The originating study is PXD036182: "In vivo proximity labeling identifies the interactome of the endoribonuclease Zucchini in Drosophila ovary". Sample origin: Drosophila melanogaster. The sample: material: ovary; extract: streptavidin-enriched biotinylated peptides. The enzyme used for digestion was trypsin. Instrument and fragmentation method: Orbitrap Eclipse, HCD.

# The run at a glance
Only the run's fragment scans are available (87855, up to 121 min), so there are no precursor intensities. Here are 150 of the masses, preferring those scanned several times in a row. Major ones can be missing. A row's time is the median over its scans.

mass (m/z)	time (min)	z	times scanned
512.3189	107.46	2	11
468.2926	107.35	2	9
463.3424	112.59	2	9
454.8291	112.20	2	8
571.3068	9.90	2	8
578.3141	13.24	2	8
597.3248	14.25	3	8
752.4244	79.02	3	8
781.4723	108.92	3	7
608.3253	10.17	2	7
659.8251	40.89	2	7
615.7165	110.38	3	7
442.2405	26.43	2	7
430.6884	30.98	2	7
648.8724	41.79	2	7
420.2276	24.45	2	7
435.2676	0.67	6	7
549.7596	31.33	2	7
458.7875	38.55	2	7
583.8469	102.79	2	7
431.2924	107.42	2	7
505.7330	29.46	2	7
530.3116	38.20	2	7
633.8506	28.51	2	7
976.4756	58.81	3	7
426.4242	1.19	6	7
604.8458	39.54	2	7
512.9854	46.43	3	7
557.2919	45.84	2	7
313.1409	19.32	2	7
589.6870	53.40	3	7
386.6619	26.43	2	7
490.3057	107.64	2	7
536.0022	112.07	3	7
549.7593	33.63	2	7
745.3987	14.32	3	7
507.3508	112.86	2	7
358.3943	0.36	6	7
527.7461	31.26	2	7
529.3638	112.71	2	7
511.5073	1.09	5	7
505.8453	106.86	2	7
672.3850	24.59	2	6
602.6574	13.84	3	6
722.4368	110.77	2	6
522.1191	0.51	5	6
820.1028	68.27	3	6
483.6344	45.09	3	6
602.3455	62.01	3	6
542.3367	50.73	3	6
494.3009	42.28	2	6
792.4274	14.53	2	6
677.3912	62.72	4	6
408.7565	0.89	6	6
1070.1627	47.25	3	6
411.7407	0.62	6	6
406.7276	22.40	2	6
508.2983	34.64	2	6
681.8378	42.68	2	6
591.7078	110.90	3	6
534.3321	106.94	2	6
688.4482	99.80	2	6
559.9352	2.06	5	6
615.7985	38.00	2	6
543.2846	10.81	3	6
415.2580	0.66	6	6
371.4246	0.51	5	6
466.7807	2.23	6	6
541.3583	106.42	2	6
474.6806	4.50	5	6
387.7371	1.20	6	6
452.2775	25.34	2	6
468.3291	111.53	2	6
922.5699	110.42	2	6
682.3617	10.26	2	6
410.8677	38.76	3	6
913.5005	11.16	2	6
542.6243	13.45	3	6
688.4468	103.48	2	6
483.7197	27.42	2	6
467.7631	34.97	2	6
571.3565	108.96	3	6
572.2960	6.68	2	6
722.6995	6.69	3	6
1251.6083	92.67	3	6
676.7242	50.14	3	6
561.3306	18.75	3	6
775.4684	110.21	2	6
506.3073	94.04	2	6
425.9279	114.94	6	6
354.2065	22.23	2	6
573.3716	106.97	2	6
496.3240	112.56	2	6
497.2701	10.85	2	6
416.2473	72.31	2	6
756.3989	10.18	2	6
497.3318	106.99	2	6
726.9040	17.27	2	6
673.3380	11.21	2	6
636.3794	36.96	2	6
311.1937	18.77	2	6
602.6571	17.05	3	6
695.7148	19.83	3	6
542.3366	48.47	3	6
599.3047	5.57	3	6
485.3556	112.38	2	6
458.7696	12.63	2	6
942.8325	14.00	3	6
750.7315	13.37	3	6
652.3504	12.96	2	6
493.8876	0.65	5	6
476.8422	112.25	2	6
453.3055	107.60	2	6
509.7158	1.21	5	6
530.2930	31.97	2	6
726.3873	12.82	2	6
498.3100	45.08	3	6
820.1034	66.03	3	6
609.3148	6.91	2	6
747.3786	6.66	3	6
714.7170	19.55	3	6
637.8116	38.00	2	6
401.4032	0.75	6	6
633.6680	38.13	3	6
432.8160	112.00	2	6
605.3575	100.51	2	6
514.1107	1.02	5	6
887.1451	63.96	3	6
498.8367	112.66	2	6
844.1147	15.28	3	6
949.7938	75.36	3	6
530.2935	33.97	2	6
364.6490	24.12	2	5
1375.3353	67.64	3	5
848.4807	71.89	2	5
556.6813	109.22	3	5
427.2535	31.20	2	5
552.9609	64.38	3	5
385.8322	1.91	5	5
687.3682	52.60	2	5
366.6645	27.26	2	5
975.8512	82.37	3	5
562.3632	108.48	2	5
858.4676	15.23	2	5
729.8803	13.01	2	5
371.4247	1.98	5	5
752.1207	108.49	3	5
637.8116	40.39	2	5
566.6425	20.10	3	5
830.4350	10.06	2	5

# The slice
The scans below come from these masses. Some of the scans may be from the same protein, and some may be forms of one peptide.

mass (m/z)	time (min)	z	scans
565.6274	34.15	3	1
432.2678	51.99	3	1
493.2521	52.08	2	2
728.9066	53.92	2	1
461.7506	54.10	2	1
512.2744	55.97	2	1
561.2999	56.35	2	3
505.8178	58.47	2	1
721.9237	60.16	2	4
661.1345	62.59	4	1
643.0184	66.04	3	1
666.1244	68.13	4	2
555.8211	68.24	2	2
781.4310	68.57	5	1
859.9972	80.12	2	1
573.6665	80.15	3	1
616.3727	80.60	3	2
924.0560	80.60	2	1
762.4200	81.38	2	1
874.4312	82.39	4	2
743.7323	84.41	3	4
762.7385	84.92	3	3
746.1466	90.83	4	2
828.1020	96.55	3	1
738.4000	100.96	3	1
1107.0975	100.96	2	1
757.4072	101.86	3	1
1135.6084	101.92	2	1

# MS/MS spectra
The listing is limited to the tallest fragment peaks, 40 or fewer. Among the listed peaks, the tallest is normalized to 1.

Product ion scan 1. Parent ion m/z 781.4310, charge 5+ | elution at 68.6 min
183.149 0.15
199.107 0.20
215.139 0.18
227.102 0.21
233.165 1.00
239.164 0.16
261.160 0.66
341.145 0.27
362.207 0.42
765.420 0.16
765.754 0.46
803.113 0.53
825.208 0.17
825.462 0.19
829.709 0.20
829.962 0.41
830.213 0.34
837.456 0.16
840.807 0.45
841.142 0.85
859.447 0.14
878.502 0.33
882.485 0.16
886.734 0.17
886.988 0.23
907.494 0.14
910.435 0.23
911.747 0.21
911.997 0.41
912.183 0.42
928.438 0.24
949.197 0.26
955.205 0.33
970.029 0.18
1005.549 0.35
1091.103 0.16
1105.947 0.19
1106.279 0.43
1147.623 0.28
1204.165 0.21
Candidates, best first:
1) FITPEPDQLQTLIINAVAHKTGVRVLSTEPTADSIK, very likely, 90%
Source protein: FI04003p (CG1371-RA, B9EQR0)
Fragment annotation: 199.11 internal-TP; 215.14 internal-IT; 227.10 internal-PE; 233.17 a_2; 261.16 b_2; 341.15 internal-PDQ; 362.21 b_3; 765.42 y_22^3; 803.11 y_23^3; 837.46 y_16^2; 840.81 y_24^3; 841.14 y_24^3 M+1; 878.50 y_25^3; 910.44 b_8-H2O; 912.18 y_26^3; 928.44 b_8; 970.03 y_18^2; 1005.55 y_19^2; 1105.95 y_31^3; 1106.28 y_31^3 M+1; 1147.62 y_22^2; 1204.17 y_23^2

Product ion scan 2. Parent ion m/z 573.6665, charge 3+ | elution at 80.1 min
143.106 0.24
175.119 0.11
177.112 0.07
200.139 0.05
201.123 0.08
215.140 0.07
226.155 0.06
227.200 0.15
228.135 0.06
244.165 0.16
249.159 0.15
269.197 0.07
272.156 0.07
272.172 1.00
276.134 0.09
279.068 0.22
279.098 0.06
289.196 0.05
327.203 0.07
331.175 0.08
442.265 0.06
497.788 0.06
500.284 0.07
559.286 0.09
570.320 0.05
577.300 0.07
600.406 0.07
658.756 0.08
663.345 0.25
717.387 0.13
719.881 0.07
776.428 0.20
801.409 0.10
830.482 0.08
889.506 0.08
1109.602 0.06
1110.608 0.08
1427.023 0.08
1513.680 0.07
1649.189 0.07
Candidates, best first:
1) LTNIQFLILYIDPR, near certain, 99%
Source protein: LD29223p (par-6, O97111)
Fragment annotation: 175.12 y_1; 200.14 internal-NI-CO; 215.14 b_2; 228.14 internal-NI; 272.17 y_2; 276.13 internal-QF; 442.27 b_4; 500.28 y_4; 570.32 b_5; 663.35 y_5; 717.39 b_6; 776.43 y_6; 830.48 b_7; 889.51 y_7

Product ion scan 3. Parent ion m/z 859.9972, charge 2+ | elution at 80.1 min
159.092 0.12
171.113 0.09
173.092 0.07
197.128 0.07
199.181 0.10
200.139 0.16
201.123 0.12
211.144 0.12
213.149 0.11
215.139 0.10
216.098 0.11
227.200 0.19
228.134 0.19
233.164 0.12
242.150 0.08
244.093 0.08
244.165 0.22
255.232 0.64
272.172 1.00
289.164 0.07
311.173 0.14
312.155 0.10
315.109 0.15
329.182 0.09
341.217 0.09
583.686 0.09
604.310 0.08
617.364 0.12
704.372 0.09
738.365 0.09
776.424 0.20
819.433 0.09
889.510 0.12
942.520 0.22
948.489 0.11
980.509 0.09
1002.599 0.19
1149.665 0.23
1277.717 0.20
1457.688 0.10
The same neutral mass as scan 2, in a different charge state and at about the same time. Shared peaks include that scan's b_2, y_2, y_6 and y_7.
Candidates, best first:
1) LTNIQFLILYIDPR, near certain, 99%
Source protein: LD29223p (par-6, O97111)
Fragment annotation: 197.13 b_2-H2O; 215.14 b_2; 272.17 y_2; 311.17 b_3-H2O; 312.16 b_3-NH3; 329.18 b_3; 776.42 y_6; 889.51 y_7; 1002.60 y_8; 1149.67 y_9; 1277.72 y_10

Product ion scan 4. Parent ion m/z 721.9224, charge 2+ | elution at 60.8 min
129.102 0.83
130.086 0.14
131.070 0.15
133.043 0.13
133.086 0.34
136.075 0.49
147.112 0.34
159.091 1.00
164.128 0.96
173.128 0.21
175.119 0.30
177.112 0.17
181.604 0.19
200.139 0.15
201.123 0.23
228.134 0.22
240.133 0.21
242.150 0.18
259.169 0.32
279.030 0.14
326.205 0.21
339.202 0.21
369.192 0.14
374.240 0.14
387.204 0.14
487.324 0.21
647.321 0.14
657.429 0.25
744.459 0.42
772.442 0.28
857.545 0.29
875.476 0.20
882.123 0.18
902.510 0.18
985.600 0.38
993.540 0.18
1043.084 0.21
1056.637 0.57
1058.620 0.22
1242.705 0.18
Candidates, best first:
1) VTWAQLSVALNIK, near certain, 99%
Source protein: Signal transducer and transcription activator (Stat92E, Q24151)
Fragment annotation: 129.10 y_1-H2O; 130.09 y_1-NH3; 147.11 y_1; 159.09 Imm-W; 173.13 a_2; 200.14 internal-LN-CO; 201.12 b_2; 228.13 internal-LN; 242.15 internal-QL; 369.19 b_3-H2O; 374.24 y_3; 387.20 b_3; 487.32 y_4; 657.43 y_6; 744.46 y_7; 857.55 y_8; 985.60 y_9; 1056.64 y_10

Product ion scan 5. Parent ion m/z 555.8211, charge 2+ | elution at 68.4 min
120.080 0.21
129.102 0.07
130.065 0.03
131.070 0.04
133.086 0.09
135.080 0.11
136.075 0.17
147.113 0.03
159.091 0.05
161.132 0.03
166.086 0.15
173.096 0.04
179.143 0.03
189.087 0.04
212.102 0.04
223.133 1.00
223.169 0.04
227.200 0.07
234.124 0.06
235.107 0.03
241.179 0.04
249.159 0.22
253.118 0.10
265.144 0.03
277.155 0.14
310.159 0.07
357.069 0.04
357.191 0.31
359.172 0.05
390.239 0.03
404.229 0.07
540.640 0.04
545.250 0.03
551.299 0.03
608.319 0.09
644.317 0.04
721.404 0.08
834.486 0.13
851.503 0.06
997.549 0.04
Candidates, best first:
1) IYLLGFWAK, near certain, 99%
Source protein: Lysophospholipid acyltransferase 5 (nes, Q9VVX5)
Fragment annotation: 120.08 Imm-F; 129.10 y_1-H2O; 136.08 Imm-Y; 147.11 y_1; 159.09 Imm-W; 249.16 a_2; 277.16 b_2; 390.24 b_3; 404.23 y_3; 551.30 y_4; 608.32 y_5; 721.40 y_6; 834.49 y_7; 997.55 y_8

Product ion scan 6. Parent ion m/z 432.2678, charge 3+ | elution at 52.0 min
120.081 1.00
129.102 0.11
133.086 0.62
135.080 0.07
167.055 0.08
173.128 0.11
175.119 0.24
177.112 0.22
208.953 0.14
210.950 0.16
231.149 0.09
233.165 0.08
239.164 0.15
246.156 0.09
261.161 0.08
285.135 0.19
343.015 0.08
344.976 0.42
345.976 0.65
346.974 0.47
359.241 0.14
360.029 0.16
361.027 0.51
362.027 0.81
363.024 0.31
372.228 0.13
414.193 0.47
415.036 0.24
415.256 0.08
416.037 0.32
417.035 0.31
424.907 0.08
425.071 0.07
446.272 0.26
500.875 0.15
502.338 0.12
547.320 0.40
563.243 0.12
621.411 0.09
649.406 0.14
Candidates, best first:
1) KLFIFVTSIAR, near certain, 99%
Source protein: E3 ubiquitin-protein ligase Ubr3 (Ubr3, Q9W3M3)
Fragment annotation: 120.08 Imm-F; 175.12 y_1; 246.16 y_2; 359.24 y_3; 372.23 b_3-NH3; 446.27 y_4; 502.34 b_4; 547.32 y_5; 621.41 a_5; 649.41 b_5

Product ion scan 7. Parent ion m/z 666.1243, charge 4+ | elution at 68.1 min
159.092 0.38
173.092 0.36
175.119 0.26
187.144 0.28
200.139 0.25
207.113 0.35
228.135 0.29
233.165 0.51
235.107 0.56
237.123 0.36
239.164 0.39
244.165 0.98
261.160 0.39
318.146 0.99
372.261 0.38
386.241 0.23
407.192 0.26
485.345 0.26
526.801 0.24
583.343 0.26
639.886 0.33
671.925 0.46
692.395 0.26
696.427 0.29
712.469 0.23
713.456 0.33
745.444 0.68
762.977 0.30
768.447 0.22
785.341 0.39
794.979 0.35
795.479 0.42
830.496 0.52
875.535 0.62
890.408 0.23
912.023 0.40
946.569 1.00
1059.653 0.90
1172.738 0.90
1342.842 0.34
Compared with scan 1, this peptide measures about 1241.65 Da lighter. Shared peaks include scan 1's b_2. Moved by the same mass, divided by the ion's charge: that scan's y_22^2 to 526.80 (y_10^2 here), y_23^2 to 583.34 (y_11^2 here).
Candidates, best first:
1) FITPEPDQLQTLIINAVAHKTGVR, very likely, 90%
Source protein: FI04003p (CG1371-RA, B9EQR0)
Fragment annotation: 175.12 y_1; 233.17 a_2; 261.16 b_2; 526.80 y_10^2; 583.34 y_11^2; 639.89 y_12^2; 696.43 y_13^2; 768.45 y_7
Probable second peptide in the scan: ATYAVM(+15.99)GLLIAYQVLKPK [z=3] - 173.09 b_2; 244.17 y_2; 372.26 y_3; 407.19 b_4; 485.35 y_4; 712.47 y_6; 875.54 y_7; 946.57 y_8; 1059.65 y_9; 1172.74 y_10; 1342.84 y_12

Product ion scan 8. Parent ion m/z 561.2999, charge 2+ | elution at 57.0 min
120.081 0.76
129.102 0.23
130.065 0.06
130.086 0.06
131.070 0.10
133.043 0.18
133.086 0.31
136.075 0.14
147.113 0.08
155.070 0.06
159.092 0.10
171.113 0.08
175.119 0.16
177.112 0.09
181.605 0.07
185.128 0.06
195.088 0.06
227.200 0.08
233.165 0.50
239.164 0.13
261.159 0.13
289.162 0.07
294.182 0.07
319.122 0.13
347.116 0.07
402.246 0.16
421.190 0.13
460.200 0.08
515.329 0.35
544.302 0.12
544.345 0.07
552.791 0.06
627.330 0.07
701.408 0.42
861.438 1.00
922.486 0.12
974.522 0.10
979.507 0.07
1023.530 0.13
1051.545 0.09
Candidates, best first:
1) FLC(+57.02)WLLNR, near certain, 99%
Source protein: Asparagine--tRNA ligase, cytoplasmic (AsnRS, Q9V434)
Fragment annotation: 120.08 Imm-F; 133.04 Imm-C(cam); 159.09 Imm-W; 175.12 y_1; 233.17 a_2; 261.16 b_2; 289.16 y_2; 319.12 internal-C(+57.02)W-CO; 347.12 internal-C(+57.02)W; 402.25 y_3; 421.19 b_3; 460.20 internal-LC(+57.02)W; 515.33 y_4; 552.79 precursor-NH3^2; 701.41 y_5; 861.44 y_6; 974.52 y_7

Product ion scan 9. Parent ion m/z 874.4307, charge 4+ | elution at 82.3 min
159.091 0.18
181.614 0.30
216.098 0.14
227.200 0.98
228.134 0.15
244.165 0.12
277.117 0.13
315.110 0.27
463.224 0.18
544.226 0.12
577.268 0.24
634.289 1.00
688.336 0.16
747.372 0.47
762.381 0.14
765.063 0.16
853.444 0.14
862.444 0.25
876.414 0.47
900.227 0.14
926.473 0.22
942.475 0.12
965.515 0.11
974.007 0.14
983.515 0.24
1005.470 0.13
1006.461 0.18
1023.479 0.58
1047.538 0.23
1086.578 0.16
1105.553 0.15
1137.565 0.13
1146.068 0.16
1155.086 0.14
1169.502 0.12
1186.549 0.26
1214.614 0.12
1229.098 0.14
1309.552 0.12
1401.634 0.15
Candidates, best first:
1) EAYKFQENLIRTMVQIENTYFELGNSSNR, very likely, 90%
Source protein: TRPL translocation defect protein 14 (Ttd14, Q7K556)
Fragment annotation: 216.10 internal-NT; 228.13 internal-NL; 277.12 internal-FE; 463.22 y_4; 577.27 y_5; 634.29 y_6; 747.37 y_7; 853.44 b_14-H2O^2; 862.44 b_14^2; 876.41 y_8; 926.47 b_15^2; 974.01 b_16-H2O^2; 1005.47 y_9-H2O; 1006.46 y_9-NH3; 1023.48 y_9; 1047.54 b_17^2; 1146.07 b_19-H2O^2; 1155.09 b_19^2; 1186.55 y_10; 1401.63 y_12

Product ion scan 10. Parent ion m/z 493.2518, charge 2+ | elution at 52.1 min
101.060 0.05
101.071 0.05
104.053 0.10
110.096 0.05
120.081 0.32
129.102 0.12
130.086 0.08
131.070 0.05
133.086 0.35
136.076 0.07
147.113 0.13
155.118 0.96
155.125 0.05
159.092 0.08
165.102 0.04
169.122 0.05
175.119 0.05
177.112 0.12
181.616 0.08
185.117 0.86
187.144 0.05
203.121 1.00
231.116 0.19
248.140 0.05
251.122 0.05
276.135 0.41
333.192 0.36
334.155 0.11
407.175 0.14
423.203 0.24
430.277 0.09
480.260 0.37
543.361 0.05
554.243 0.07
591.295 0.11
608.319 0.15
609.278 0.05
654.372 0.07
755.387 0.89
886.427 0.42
Candidates, best first:
1) VMFQFWK, near certain, 99%
Source protein: RE30975p (CG16787, Q8SYW2)
Fragment annotation: 101.07 Imm-Q; 104.05 Imm-M; 120.08 Imm-F; 129.10 y_1-H2O; 130.09 y_1-NH3; 147.11 y_1; 159.09 Imm-W; 203.12 a_2; 231.12 b_2; 248.14 internal-FQ-CO; 276.14 internal-FQ; 333.19 y_2; 334.16 internal-FW; 407.18 internal-MFQ; 423.20 internal-FQF; 480.26 y_3; 554.24 internal-MFQF; 591.30 y_4-NH3; 608.32 y_4; 609.28 internal-FQFW; 755.39 y_5; 886.43 y_6

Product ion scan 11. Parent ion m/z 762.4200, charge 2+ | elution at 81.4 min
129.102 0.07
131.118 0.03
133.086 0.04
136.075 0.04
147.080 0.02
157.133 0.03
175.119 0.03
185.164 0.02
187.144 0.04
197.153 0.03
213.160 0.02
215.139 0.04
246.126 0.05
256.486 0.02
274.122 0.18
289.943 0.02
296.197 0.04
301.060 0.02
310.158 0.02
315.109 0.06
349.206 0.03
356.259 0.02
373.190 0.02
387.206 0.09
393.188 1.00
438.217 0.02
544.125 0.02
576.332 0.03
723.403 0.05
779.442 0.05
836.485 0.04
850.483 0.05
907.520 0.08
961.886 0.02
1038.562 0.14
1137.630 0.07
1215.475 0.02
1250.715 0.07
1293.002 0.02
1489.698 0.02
Candidates, best first:
1) IC(+57.02)LVMALFNITTK, near certain, 99%
Source protein: CG2124 (Dmel\CG2124, Q9W2T3)
Fragment annotation: 129.10 y_1-H2O; 246.13 a_2; 274.12 b_2; 349.21 y_3; 373.19 internal-C(+57.02)LV; 387.21 b_3; 576.33 y_5; 723.40 y_6; 836.49 y_7; 907.52 y_8; 1038.56 y_9; 1137.63 y_10; 1250.72 y_11

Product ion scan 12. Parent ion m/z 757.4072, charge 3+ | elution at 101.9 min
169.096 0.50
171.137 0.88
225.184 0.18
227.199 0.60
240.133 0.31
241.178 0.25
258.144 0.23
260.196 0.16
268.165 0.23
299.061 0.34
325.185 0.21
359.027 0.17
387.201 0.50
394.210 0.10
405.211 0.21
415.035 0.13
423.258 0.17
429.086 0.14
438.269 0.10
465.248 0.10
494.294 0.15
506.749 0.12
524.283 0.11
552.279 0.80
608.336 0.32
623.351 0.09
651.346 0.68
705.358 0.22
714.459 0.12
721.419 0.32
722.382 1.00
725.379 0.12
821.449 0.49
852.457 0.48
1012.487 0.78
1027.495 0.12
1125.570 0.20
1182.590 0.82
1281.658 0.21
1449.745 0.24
Candidates, best first:
1) (+57.02)-LSFFVAVPAVGLC(+57.02)MLNAYLK, likely, 75%
Source protein: Levy, isoform A (levy, Q9W1N3), if the peptide is right
Fragment annotation: 169.10 internal-PA; 240.13 b_2-H2O; 258.14 b_2; 260.20 y_2; 268.17 internal-AVP; 325.19 internal-PAVG; 387.20 b_3-H2O; 394.21 internal-FFV; 405.21 b_3; 423.26 y_3; 438.27 internal-PAVGL; 465.25 internal-FFVA; 494.29 y_4; 506.75 y_8^2; 524.28 a_4; 552.28 b_4; 608.34 y_5; 623.35 a_5; 651.35 b_5; 721.42 y_6; 722.38 b_6; 725.38 y_13^2; 821.45 b_7; 852.46 y_7; 1012.49 y_8; 1125.57 y_9; 1182.59 y_10; 1281.66 y_11; 1449.75 y_13

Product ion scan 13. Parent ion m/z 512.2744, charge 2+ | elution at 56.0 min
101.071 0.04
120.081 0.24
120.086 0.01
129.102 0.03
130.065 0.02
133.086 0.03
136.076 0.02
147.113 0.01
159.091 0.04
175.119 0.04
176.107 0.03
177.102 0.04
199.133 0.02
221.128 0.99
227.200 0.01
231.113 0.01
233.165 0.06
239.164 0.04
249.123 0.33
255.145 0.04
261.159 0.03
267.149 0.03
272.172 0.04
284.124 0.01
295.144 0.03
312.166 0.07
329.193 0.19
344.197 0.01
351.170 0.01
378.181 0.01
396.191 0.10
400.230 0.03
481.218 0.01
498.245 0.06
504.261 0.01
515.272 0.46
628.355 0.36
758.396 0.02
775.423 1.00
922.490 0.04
Candidates, best first:
1) TFFLWGPR, near certain, 99%
Source protein: MAGE superfamily member protein (MAGE, Q9ND98)
Fragment annotation: 120.08 Imm-F; 159.09 Imm-W; 175.12 y_1; 221.13 a_2; 231.11 b_2-H2O; 233.17 internal-FL-CO; 249.12 b_2; 255.15 y_2-NH3; 261.16 internal-FL; 267.15 internal-FF-CO; 272.17 y_2; 295.14 internal-FF; 312.17 y_3-NH3; 329.19 y_3; 378.18 b_3-H2O; 396.19 b_3; 498.25 y_4-NH3; 504.26 internal-FLWG; 515.27 y_4; 628.36 y_5; 758.40 y_6-NH3; 775.42 y_6; 922.49 y_7

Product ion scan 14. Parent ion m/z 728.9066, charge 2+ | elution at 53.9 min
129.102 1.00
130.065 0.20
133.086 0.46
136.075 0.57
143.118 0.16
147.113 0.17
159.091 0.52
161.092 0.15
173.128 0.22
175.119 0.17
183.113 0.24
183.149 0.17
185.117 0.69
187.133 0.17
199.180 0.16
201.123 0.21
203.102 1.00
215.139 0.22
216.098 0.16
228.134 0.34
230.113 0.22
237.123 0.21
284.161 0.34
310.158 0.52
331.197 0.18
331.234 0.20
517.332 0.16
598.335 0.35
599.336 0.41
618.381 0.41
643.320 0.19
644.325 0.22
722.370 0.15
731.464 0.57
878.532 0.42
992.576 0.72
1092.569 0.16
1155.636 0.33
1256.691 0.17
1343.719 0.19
Candidates, best first:
1) LSTYNFLTSVAIK, near certain, 99%
Source protein: Multifunctional methyltransferase subunit TRM112-like protein (Trmt112, Q9VP65)
Fragment annotation: 129.10 y_1-H2O; 136.08 Imm-Y; 147.11 y_1; 173.13 a_2; 183.11 b_2-H2O; 201.12 b_2; 284.16 b_3-H2O; 331.23 y_3; 517.33 y_5; 618.38 y_6; 731.46 y_7; 878.53 y_8; 992.58 y_9; 1155.64 y_10; 1256.69 y_11; 1343.72 y_12

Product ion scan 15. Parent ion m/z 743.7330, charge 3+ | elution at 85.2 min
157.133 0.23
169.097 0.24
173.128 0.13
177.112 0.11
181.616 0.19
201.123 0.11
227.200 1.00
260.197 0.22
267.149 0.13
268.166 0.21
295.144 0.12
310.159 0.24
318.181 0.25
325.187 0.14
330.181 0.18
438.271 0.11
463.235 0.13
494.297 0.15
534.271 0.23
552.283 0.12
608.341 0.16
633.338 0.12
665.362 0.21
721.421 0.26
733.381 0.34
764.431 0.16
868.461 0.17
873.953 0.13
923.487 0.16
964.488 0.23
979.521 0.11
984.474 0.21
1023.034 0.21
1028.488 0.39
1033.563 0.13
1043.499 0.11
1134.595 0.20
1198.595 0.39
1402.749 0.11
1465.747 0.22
Candidates, best first:
1) LSFFVAVPAVGLC(+57.02)M(+15.99)LNAYLK, near certain, 99%
Source protein: Levy, isoform A (levy, Q9W1N3)
Fragment annotation: 173.13 a_2; 201.12 b_2; 260.20 y_2; 268.17 internal-AVP; 318.18 internal-FVA; 325.19 internal-PAVG; 330.18 b_3-H2O; 438.27 internal-PAVGL; 494.30 y_4; 608.34 y_5; 665.36 b_6; 721.42 y_6; 733.38 y_13^2; 764.43 b_7; 868.46 y_7; 964.49 y_8-CH4SO; 1028.49 y_8; 1134.60 y_10-CH4SO; 1198.60 y_10; 1465.75 y_13

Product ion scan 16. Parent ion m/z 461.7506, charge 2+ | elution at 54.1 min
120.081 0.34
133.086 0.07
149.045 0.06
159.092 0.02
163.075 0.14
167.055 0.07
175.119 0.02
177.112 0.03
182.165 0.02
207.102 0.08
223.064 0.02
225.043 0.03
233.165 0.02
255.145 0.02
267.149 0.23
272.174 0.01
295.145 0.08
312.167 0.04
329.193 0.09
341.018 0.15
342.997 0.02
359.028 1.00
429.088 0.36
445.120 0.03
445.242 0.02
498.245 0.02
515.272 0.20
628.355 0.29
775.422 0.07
Relative to scan 13, the neutral mass is about 101.05 Da lighter. The peaks in common include that scan's y_1, y_2, y_3, y_4, y_5 and y_6. Moved by the same mass: that scan's b_3 to 295.15 (b_2 here).
Candidates, best first:
1) FFLWGPR, near certain, 99%
Source protein: MAGE superfamily member protein (MAGE, Q9ND98)
Fragment annotation: 120.08 Imm-F; 159.09 Imm-W; 175.12 y_1; 255.15 y_2-NH3; 267.15 a_2; 272.17 y_2; 295.15 b_2; 312.17 y_3-NH3; 329.19 y_3; 498.25 y_4-NH3; 515.27 y_4; 628.36 y_5; 775.42 y_6

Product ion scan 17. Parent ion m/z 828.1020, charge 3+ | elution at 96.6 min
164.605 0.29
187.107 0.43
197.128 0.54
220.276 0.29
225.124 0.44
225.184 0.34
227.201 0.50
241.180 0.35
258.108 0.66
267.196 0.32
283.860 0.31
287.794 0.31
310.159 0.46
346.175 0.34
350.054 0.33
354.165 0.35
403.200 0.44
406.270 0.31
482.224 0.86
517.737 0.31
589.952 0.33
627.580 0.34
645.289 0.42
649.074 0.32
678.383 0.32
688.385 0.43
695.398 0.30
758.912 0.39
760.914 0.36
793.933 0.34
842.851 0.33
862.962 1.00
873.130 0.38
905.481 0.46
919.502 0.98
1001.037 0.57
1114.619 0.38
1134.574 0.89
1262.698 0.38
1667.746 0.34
Candidates, best first:
1) (-17.03)-QLEQYIYSVIKSYVHLESTAK, very likely, 90%
Source protein: MTOR-associated protein MEAK7 (Dmel\CG5149, Q9VM22)
Fragment annotation: 197.13 a_2; 225.12 b_2; 354.17 b_3; 482.22 b_4; 645.29 b_5; 688.39 y_12^2; 862.96 y_15^2; 919.50 y_16^2; 1001.04 y_17^2; 1134.57 y_10

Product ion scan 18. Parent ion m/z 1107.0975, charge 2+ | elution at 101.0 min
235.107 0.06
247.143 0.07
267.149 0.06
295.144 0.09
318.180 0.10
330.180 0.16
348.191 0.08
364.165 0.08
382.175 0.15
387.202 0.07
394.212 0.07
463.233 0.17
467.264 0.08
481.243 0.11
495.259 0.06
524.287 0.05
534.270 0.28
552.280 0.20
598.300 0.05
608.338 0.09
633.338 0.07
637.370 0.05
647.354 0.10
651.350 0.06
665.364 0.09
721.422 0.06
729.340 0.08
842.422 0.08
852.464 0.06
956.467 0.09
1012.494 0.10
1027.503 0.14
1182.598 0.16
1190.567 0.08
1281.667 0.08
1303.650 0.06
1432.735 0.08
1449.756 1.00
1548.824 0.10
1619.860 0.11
Against scan 15, the neutral mass is about 16.00 Da lighter. Recurring here: scan 15's b_6, y_5 and y_6. Moved by the same mass: scan 15's y_7 to 852.46, y_8 to 1012.49, y_10 to 1182.60, y_13 to 1449.76.
Candidates, best first:
1) LSFFVAVPAVGLC(+57.02)MLNAYLK, near certain, 99%
Source protein: Levy, isoform A (levy, Q9W1N3)
Fragment annotation: 235.11 internal-SF; 247.14 internal-FV; 267.15 internal-FF-CO; 295.14 internal-FF; 318.18 internal-FVA; 330.18 b_3-H2O; 348.19 b_3; 364.17 internal-SFF-H2O; 382.18 internal-SFF; 394.21 internal-FFV; 467.26 a_4; 481.24 internal-SFFV; 495.26 b_4; 598.30 internal-PAVGLC(+57.02); 608.34 y_5; 637.37 a_6; 647.35 b_6-H2O; 665.36 b_6; 721.42 y_6; 852.46 y_7; 1012.49 y_8; 1182.60 y_10; 1281.67 y_11; 1432.74 y_13-NH3; 1449.76 y_13; 1548.82 y_14; 1619.86 y_15

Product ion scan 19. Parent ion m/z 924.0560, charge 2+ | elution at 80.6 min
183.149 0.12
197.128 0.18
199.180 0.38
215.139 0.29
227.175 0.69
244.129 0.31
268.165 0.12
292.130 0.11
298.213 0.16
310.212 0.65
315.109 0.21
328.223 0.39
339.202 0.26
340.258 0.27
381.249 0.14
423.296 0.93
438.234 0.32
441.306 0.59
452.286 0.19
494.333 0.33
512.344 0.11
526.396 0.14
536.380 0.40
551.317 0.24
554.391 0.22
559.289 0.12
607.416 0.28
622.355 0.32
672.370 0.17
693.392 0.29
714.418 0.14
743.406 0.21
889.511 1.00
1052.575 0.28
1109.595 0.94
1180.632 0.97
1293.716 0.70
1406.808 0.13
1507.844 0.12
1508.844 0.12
Candidates, best first:
1) LLLTILAGYPVAALYQK, near certain, 99%
Source protein: Lysophospholipid acyltransferase 5 (nes, Q9VVX5)
Fragment annotation: 197.13 internal-PV; 199.18 a_2; 215.14 internal-LT; 227.18 b_2; 268.17 internal-PVA; 292.13 internal-YQ; 298.21 internal-ILA; 310.21 internal-LLT-H2O; 328.22 internal-LLT; 339.20 internal-PVAA; 340.26 b_3; 423.30 b_4-H2O; 438.23 y_3; 441.31 b_4; 452.29 internal-PVAAL; 526.40 a_5; 536.38 b_5-H2O; 551.32 y_4; 554.39 b_5; 622.36 y_5; 693.39 y_6; 889.51 y_8; 1052.58 y_9; 1109.60 y_10; 1180.63 y_11; 1293.72 y_12; 1406.81 y_13; 1507.84 y_14; 1508.84 y_14 M+1

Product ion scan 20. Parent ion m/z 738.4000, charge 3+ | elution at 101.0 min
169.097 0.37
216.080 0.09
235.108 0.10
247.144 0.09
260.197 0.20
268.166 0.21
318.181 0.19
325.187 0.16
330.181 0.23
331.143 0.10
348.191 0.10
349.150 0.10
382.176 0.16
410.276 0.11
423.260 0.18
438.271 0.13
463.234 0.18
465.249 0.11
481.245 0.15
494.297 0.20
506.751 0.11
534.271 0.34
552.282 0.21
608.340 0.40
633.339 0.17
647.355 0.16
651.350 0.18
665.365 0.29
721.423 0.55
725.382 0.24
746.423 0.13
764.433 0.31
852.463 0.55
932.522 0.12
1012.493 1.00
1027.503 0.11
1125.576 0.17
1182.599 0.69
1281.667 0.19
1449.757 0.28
The same neutral mass as scan 18, at another charge and at about the same time. Shared peaks include that scan's b_6, y_5, y_6, y_7, y_8, y_10, y_11 and y_13.
Candidates, best first:
1) LSFFVAVPAVGLC(+57.02)MLNAYLK, near certain, 99%
Source protein: Levy, isoform A (levy, Q9W1N3)
Fragment annotation: 169.10 internal-PA; 235.11 internal-SF; 247.14 internal-FV; 260.20 y_2; 268.17 internal-AVP; 318.18 internal-FVA; 325.19 internal-PAVG; 330.18 b_3-H2O; 331.14 internal-GLC(+57.02); 348.19 b_3; 349.15 internal-NAY; 382.18 internal-SFF; 423.26 y_3; 438.27 internal-PAVGL; 465.25 internal-FFVA; 481.25 internal-SFFV; 494.30 y_4; 506.75 y_8^2; 608.34 y_5; 647.36 b_6-H2O; 665.37 b_6; 721.42 y_6; 725.38 y_13^2; 746.42 b_7-H2O; 764.43 b_7; 852.46 y_7; 932.52 b_9; 1012.49 y_8; 1125.58 y_9; 1182.60 y_10; 1281.67 y_11; 1449.76 y_13

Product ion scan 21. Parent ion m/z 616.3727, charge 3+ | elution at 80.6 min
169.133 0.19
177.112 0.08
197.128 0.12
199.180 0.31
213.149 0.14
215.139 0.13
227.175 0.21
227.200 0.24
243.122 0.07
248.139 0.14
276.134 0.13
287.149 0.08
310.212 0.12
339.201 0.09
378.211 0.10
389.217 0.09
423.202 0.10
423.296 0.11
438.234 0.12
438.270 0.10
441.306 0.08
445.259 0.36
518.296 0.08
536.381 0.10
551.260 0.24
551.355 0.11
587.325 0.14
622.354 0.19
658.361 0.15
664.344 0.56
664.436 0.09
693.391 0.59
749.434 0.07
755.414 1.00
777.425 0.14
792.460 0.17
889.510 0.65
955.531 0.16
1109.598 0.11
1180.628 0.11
The same neutral mass as scan 19, at another charge and at about the same time. Shared peaks include scan 19's b_2, b_4, y_3, y_5, y_6, y_8, y_10 and y_11.
Candidates, best first:
1) LLLTILAGYPVAALYQK, near certain, 99%
Source protein: Lysophospholipid acyltransferase 5 (nes, Q9VVX5)
Fragment annotation: 199.18 a_2; 227.18 b_2; 339.20 internal-PVAA; 423.30 b_4-H2O; 438.23 y_3; 441.31 b_4; 445.26 y_8^2; 536.38 b_5-H2O; 622.35 y_5; 693.39 y_6; 792.46 y_7; 889.51 y_8; 1109.60 y_10; 1180.63 y_11

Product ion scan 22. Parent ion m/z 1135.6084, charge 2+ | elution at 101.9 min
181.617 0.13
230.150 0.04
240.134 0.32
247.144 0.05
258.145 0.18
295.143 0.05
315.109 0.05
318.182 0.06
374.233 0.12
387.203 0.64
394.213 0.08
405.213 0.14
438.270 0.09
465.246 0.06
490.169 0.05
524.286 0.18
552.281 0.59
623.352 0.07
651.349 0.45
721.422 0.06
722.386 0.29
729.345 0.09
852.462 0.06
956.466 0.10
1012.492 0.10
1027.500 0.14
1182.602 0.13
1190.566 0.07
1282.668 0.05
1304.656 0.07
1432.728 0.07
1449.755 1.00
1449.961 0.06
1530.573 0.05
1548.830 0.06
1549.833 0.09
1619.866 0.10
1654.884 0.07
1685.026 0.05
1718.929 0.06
Relative to scan 18, the neutral mass is about 57.02 Da heavier. Recurring here: that scan's y_6, y_7, y_8, y_10, y_13, y_14 and y_15. Shifted by that mass: scan 18's b_3 to 405.21, b_4 to 552.28, b_6 to 722.39.
Candidates, best first:
1) (+57.02)-LSFFVAVPAVGLC(+57.02)MLNAYLK, likely, 75%
Source protein: Levy, isoform A (levy, Q9W1N3), if the peptide is right
Fragment annotation: 230.15 a_2; 240.13 b_2-H2O; 247.14 internal-FV; 258.15 b_2; 295.14 internal-FF; 318.18 internal-FVA; 387.20 b_3-H2O; 394.21 internal-FFV; 405.21 b_3; 438.27 internal-PAVGL; 465.25 internal-FFVA; 524.29 a_4; 552.28 b_4; 623.35 a_5; 651.35 b_5; 721.42 y_6; 722.39 b_6; 852.46 y_7; 1012.49 y_8; 1182.60 y_10; 1432.73 y_13-NH3; 1449.76 y_13; 1548.83 y_14; 1549.83 y_14 M+1; 1619.87 y_15; 1718.93 y_16

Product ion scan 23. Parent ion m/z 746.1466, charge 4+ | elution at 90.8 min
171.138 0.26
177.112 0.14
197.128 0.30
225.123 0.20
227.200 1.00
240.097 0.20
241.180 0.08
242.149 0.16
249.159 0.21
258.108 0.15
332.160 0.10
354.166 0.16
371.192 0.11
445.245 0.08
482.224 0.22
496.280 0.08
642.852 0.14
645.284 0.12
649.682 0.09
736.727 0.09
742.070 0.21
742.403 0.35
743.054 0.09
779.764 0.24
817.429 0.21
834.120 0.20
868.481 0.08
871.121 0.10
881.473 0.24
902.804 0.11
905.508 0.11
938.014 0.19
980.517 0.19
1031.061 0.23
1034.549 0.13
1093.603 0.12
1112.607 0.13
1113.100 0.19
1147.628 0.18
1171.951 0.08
Against scan 17, this peptide measures about 499.27 Da heavier. The peaks in common include scan 17's b_2, b_3, b_4 and b_5. Moved by the same mass, divided by the ion's charge: that scan's y_12^2 to 938.01 (y_17^2 here), y_15^2 to 1112.61 (y_20^2 here).
Candidates, best first:
1) (-17.03)-QLEQYIYSVIKSYVHLESTAKNSGIK, near certain, 99%
Source protein: MTOR-associated protein MEAK7 (Dmel\CG5149, Q9VM22)
Fragment annotation: 197.13 a_2; 225.12 b_2; 240.10 internal-EQ-H2O; 258.11 internal-EQ; 354.17 b_3; 371.19 internal-LEQ; 482.22 b_4; 642.85 y_12^2; 645.28 b_5; 742.07 y_20^3; 742.40 y_20^3 M+1; 779.76 y_21^3; 817.43 y_15^2; 834.12 y_22^3; 881.47 y_16^2; 905.51 y_9; 938.01 y_17^2; 1031.06 y_19^2; 1034.55 y_10; 1112.61 y_20^2; 1113.10 y_20^2 M+1; 1147.63 y_11

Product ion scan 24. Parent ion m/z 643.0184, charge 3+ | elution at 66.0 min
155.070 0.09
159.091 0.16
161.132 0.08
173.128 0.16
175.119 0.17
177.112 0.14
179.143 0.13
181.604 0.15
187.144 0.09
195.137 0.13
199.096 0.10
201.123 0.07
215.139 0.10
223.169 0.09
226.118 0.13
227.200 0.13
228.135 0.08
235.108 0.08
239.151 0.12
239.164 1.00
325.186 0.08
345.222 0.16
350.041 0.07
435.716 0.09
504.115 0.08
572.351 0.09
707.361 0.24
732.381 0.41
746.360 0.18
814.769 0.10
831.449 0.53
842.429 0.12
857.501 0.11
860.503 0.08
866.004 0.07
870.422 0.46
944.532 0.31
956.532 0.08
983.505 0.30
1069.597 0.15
Candidates, best first:
1) RFGAGAFYLIVC(+57.02)QVGLR, near certain, 99%
Source protein: Lysophospholipid acyltransferase 5 (nes, Q9VVX5)
Fragment annotation: 175.12 y_1; 228.14 internal-QV; 345.22 y_3; 435.72 b_8^2; 572.35 y_5; 707.36 b_7; 732.38 y_6; 831.45 y_7; 842.43 a_8; 870.42 b_8; 944.53 y_8; 983.51 b_9

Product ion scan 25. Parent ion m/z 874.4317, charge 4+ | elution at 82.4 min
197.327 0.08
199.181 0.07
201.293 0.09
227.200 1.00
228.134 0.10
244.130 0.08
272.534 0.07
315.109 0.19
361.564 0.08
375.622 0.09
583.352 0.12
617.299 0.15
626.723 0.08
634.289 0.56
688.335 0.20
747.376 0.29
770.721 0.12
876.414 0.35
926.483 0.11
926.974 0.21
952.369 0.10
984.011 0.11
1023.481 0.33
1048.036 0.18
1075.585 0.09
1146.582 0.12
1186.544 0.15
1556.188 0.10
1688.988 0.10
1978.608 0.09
Same precursor as scan 9 and at about the same time. Shared peaks include that scan's b_15^2, y_6, y_7, y_8, y_9 and y_10.
Candidates, best first:
1) EAYKFQENLIRTMVQIENTYFELGNSSNR, toss-up, 60%
Source protein: TRPL translocation defect protein 14 (Ttd14, Q7K556), if the peptide is right
Fragment annotation: 634.29 y_6; 747.38 y_7; 876.41 y_8; 926.48 b_15^2; 1023.48 y_9; 1146.58 b_19-NH3^2; 1186.54 y_10

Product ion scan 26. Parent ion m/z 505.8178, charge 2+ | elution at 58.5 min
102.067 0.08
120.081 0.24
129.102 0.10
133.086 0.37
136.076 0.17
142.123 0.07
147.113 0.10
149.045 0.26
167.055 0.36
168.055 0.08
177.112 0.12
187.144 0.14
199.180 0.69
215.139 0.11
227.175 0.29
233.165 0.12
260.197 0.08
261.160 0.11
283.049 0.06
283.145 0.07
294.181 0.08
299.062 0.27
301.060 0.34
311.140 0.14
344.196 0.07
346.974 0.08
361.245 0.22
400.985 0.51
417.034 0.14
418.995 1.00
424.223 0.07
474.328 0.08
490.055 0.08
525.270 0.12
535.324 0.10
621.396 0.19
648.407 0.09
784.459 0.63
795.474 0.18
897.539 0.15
Candidates, best first:
1) LLYFITLK, near certain, 99%
Source protein: Lysophospholipid acyltransferase 5 (nes, Q9VVX5)
Fragment annotation: 120.08 Imm-F; 129.10 y_1-H2O; 136.08 Imm-Y; 147.11 y_1; 199.18 a_2; 227.18 b_2; 260.20 y_2; 361.25 y_3; 424.22 internal-LYF; 474.33 y_4; 525.27 internal-YFIT; 621.40 y_5; 784.46 y_6; 897.54 y_7

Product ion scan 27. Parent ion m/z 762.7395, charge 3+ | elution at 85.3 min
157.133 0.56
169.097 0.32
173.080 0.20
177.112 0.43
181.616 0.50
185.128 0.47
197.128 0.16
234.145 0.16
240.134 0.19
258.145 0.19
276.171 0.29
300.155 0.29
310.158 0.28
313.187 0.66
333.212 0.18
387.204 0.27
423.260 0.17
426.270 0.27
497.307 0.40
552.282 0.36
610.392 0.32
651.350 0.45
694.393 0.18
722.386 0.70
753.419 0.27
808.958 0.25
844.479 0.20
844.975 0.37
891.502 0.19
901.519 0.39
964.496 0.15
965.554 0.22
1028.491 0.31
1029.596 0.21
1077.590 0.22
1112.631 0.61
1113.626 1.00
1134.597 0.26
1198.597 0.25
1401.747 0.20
Candidates, best first:
1) (+57.02)-LSFFVAVPAVGLC(+57.02)M(+15.99)LNAYLK, toss-up, 40%
Source protein: Levy, isoform A (levy, Q9W1N3), if the peptide is right
Fragment annotation: 240.13 b_2-H2O; 258.15 b_2; 387.20 b_3-H2O; 423.26 y_3; 552.28 b_4; 651.35 b_5; 694.39 a_6; 722.39 b_6; 964.50 y_8-CH4SO; 1028.49 y_8; 1134.60 y_10-CH4SO; 1198.60 y_10

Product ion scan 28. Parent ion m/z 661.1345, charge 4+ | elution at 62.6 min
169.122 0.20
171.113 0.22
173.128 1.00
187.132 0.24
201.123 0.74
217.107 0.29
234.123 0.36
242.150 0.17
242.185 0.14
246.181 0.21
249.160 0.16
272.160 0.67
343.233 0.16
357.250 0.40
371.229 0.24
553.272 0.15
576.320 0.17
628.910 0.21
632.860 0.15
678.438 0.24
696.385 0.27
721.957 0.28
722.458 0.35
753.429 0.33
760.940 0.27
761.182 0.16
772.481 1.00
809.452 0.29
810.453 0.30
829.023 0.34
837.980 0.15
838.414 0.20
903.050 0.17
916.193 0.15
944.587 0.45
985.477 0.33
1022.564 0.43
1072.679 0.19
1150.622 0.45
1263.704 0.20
Candidates, best first:
1) MKLSTYNFLTSVAIKGVKVGFPLK, very likely, 90%
Source protein: Multifunctional methyltransferase subunit TRM112-like protein (Trmt112, Q9VP65)
Fragment annotation: 242.19 y_2-H2O; 357.25 y_3; 371.23 internal-SVAI; 628.91 y_12^2; 678.44 y_13^2; 721.96 y_14^2; 722.46 y_14^2 M+1; 772.48 y_15^2; 829.02 y_16^2; 838.41 b_7; 944.59 y_9; 985.48 b_8; 1072.68 y_10

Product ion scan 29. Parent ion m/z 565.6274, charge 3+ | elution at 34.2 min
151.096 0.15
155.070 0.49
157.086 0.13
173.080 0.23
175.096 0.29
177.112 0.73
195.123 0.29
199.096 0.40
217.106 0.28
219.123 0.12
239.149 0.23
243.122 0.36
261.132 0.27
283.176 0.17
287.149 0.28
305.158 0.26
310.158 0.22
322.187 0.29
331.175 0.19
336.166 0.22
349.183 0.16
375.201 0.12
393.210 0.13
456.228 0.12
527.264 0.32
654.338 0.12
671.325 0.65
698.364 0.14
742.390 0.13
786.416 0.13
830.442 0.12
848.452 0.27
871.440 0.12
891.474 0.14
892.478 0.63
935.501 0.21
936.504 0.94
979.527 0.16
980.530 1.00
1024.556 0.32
Candidates, best first:
1) TK(+226.08)APSISIPHDFR, toss-up, 40%
Source protein: LD29223p (par-6, O97111), if the peptide is right
Fragment annotation: 305.16 y_2-NH3; 322.19 y_2; 336.17 y_5^2; 456.23 b_2; 527.26 b_3; 671.33 y_5; 871.44 y_7; 1024.56 b_8

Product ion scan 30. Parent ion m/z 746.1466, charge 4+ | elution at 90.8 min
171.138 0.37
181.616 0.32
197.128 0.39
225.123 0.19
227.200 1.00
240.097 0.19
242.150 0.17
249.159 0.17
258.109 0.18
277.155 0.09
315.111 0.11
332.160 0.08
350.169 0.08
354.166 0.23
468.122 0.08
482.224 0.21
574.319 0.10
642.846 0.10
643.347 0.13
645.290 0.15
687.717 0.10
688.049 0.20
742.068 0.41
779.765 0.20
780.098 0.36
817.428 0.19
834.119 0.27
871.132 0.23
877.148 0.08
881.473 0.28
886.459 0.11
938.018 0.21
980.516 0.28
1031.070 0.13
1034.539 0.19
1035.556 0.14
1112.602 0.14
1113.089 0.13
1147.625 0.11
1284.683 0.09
The same precursor as scan 23 and at about the same time. Shared peaks include scan 23's y_15^2, y_16^2, y_17^2, y_19^2, y_20^2, y_20^3, y_21^3 and y_22^3.
Candidates, best first:
1) (-17.03)-QLEQYIYSVIKSYVHLESTAKNSGIK, very likely, 90%
Source protein: MTOR-associated protein MEAK7 (Dmel\CG5149, Q9VM22)
Fragment annotation: 197.13 a_2; 225.12 b_2; 240.10 internal-EQ-H2O; 249.16 internal-YI-CO; 258.11 internal-EQ; 277.16 internal-YI; 332.16 internal-YSV-H2O; 350.17 internal-YSV; 354.17 b_3; 482.22 b_4; 574.32 y_11^2; 642.85 y_12^2; 643.35 y_12^2 M+1; 645.29 b_5; 687.72 y_19^3; 688.05 y_19^3 M+1; 742.07 y_20^3; 779.77 y_21^3; 780.10 y_21^3 M+1; 817.43 y_15^2; 834.12 y_22^3; 881.47 y_16^2; 938.02 y_17^2; 1031.07 y_19^2; 1034.54 y_10; 1112.60 y_20^2; 1147.63 y_11; 1284.68 y_12

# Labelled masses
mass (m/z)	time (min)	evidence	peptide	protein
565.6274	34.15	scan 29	TK(+226.08)APSISIPHDFR (only a guess)	par-6, if the peptide is right
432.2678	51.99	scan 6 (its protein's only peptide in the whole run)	KLFIFVTSIAR	Ubr3 (rests on one peptide)
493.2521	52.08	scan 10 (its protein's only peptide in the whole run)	VMFQFWK	RE30975p (Q8SYW2) (rests on one peptide)
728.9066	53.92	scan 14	LSTYNFLTSVAIK	Trmt112
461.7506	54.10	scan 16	FFLWGPR	MAGE
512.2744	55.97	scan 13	TFFLWGPR	MAGE
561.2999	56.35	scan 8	FLC(+57.02)WLLNR	AsnRS
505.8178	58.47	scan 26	LLYFITLK	nes
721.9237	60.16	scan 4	VTWAQLSVALNIK	Stat92E
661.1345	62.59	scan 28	MKLSTYNFLTSVAIKGVKVGFPLK	Trmt112
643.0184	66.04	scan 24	RFGAGAFYLIVC(+57.02)QVGLR	nes
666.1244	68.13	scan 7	FITPEPDQLQTLIINAVAHKTGVR	FI04003p (B9EQR0)
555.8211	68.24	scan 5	IYLLGFWAK	nes
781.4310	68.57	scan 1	FITPEPDQLQTLIINAVAHKTGVRVLSTEPTADSIK	FI04003p (B9EQR0)
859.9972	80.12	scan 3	LTNIQFLILYIDPR	par-6
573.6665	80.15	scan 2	LTNIQFLILYIDPR	par-6
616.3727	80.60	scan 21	LLLTILAGYPVAALYQK	nes
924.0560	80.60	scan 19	LLLTILAGYPVAALYQK	nes
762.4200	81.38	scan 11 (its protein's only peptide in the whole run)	IC(+57.02)LVMALFNITTK	CG2124 (Q9W2T3) (rests on one peptide)
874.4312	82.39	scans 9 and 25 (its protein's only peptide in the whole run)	EAYKFQENLIRTMVQIENTYFELGNSSNR	Ttd14 (rests on one peptide)
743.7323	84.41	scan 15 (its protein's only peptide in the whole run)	LSFFVAVPAVGLC(+57.02)M(+15.99)LNAYLK	levy (rests on one peptide)
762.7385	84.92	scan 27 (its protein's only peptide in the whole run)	(+57.02)-LSFFVAVPAVGLC(+57.02)M(+15.99)LNAYLK (only a guess)	levy, if the peptide is right (rests on one peptide)
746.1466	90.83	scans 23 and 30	(-17.03)-QLEQYIYSVIKSYVHLESTAKNSGIK	MTOR-associated protein MEAK7 (Q9VM22)
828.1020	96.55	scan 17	(-17.03)-QLEQYIYSVIKSYVHLESTAK	MTOR-associated protein MEAK7 (Q9VM22)
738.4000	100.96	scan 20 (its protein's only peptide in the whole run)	LSFFVAVPAVGLC(+57.02)MLNAYLK	levy (rests on one peptide)
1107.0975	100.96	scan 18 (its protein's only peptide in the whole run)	LSFFVAVPAVGLC(+57.02)MLNAYLK	levy (rests on one peptide)
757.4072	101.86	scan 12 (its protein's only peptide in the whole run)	(+57.02)-LSFFVAVPAVGLC(+57.02)MLNAYLK (uncertain)	levy, if the peptide is right (rests on one peptide)
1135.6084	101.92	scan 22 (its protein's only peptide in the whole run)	(+57.02)-LSFFVAVPAVGLC(+57.02)MLNAYLK (uncertain)	levy, if the peptide is right (rests on one peptide)

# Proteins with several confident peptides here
- Scans 1 and 7: 2 peptides of FI04003p (CG1371-RA, B9EQR0). These scans cover residues 640-675 of its 1200 residues.
- Scans 5, 19, 21, 24 and 26: 4 peptides of Lysophospholipid acyltransferase 5 (nes, Q9VVX5). These scans cover residues 30-46, 217-233, 254-262 and 405-412 of its 497 residues.
- Scans 13 and 16: 2 peptides of MAGE superfamily member protein (MAGE, Q9ND98). These scans cover residues 186-193 of its 232 residues.
- Scans 14 and 28: 2 peptides of Multifunctional methyltransferase subunit TRM112-like protein (Trmt112, Q9VP65). These scans cover residues 1-24 of its 124 residues.
- Scans 17, 23 and 30: 2 peptides of MTOR-associated protein MEAK7 (Dmel\CG5149, Q9VM22). These scans cover residues 115-140 of its 448 residues.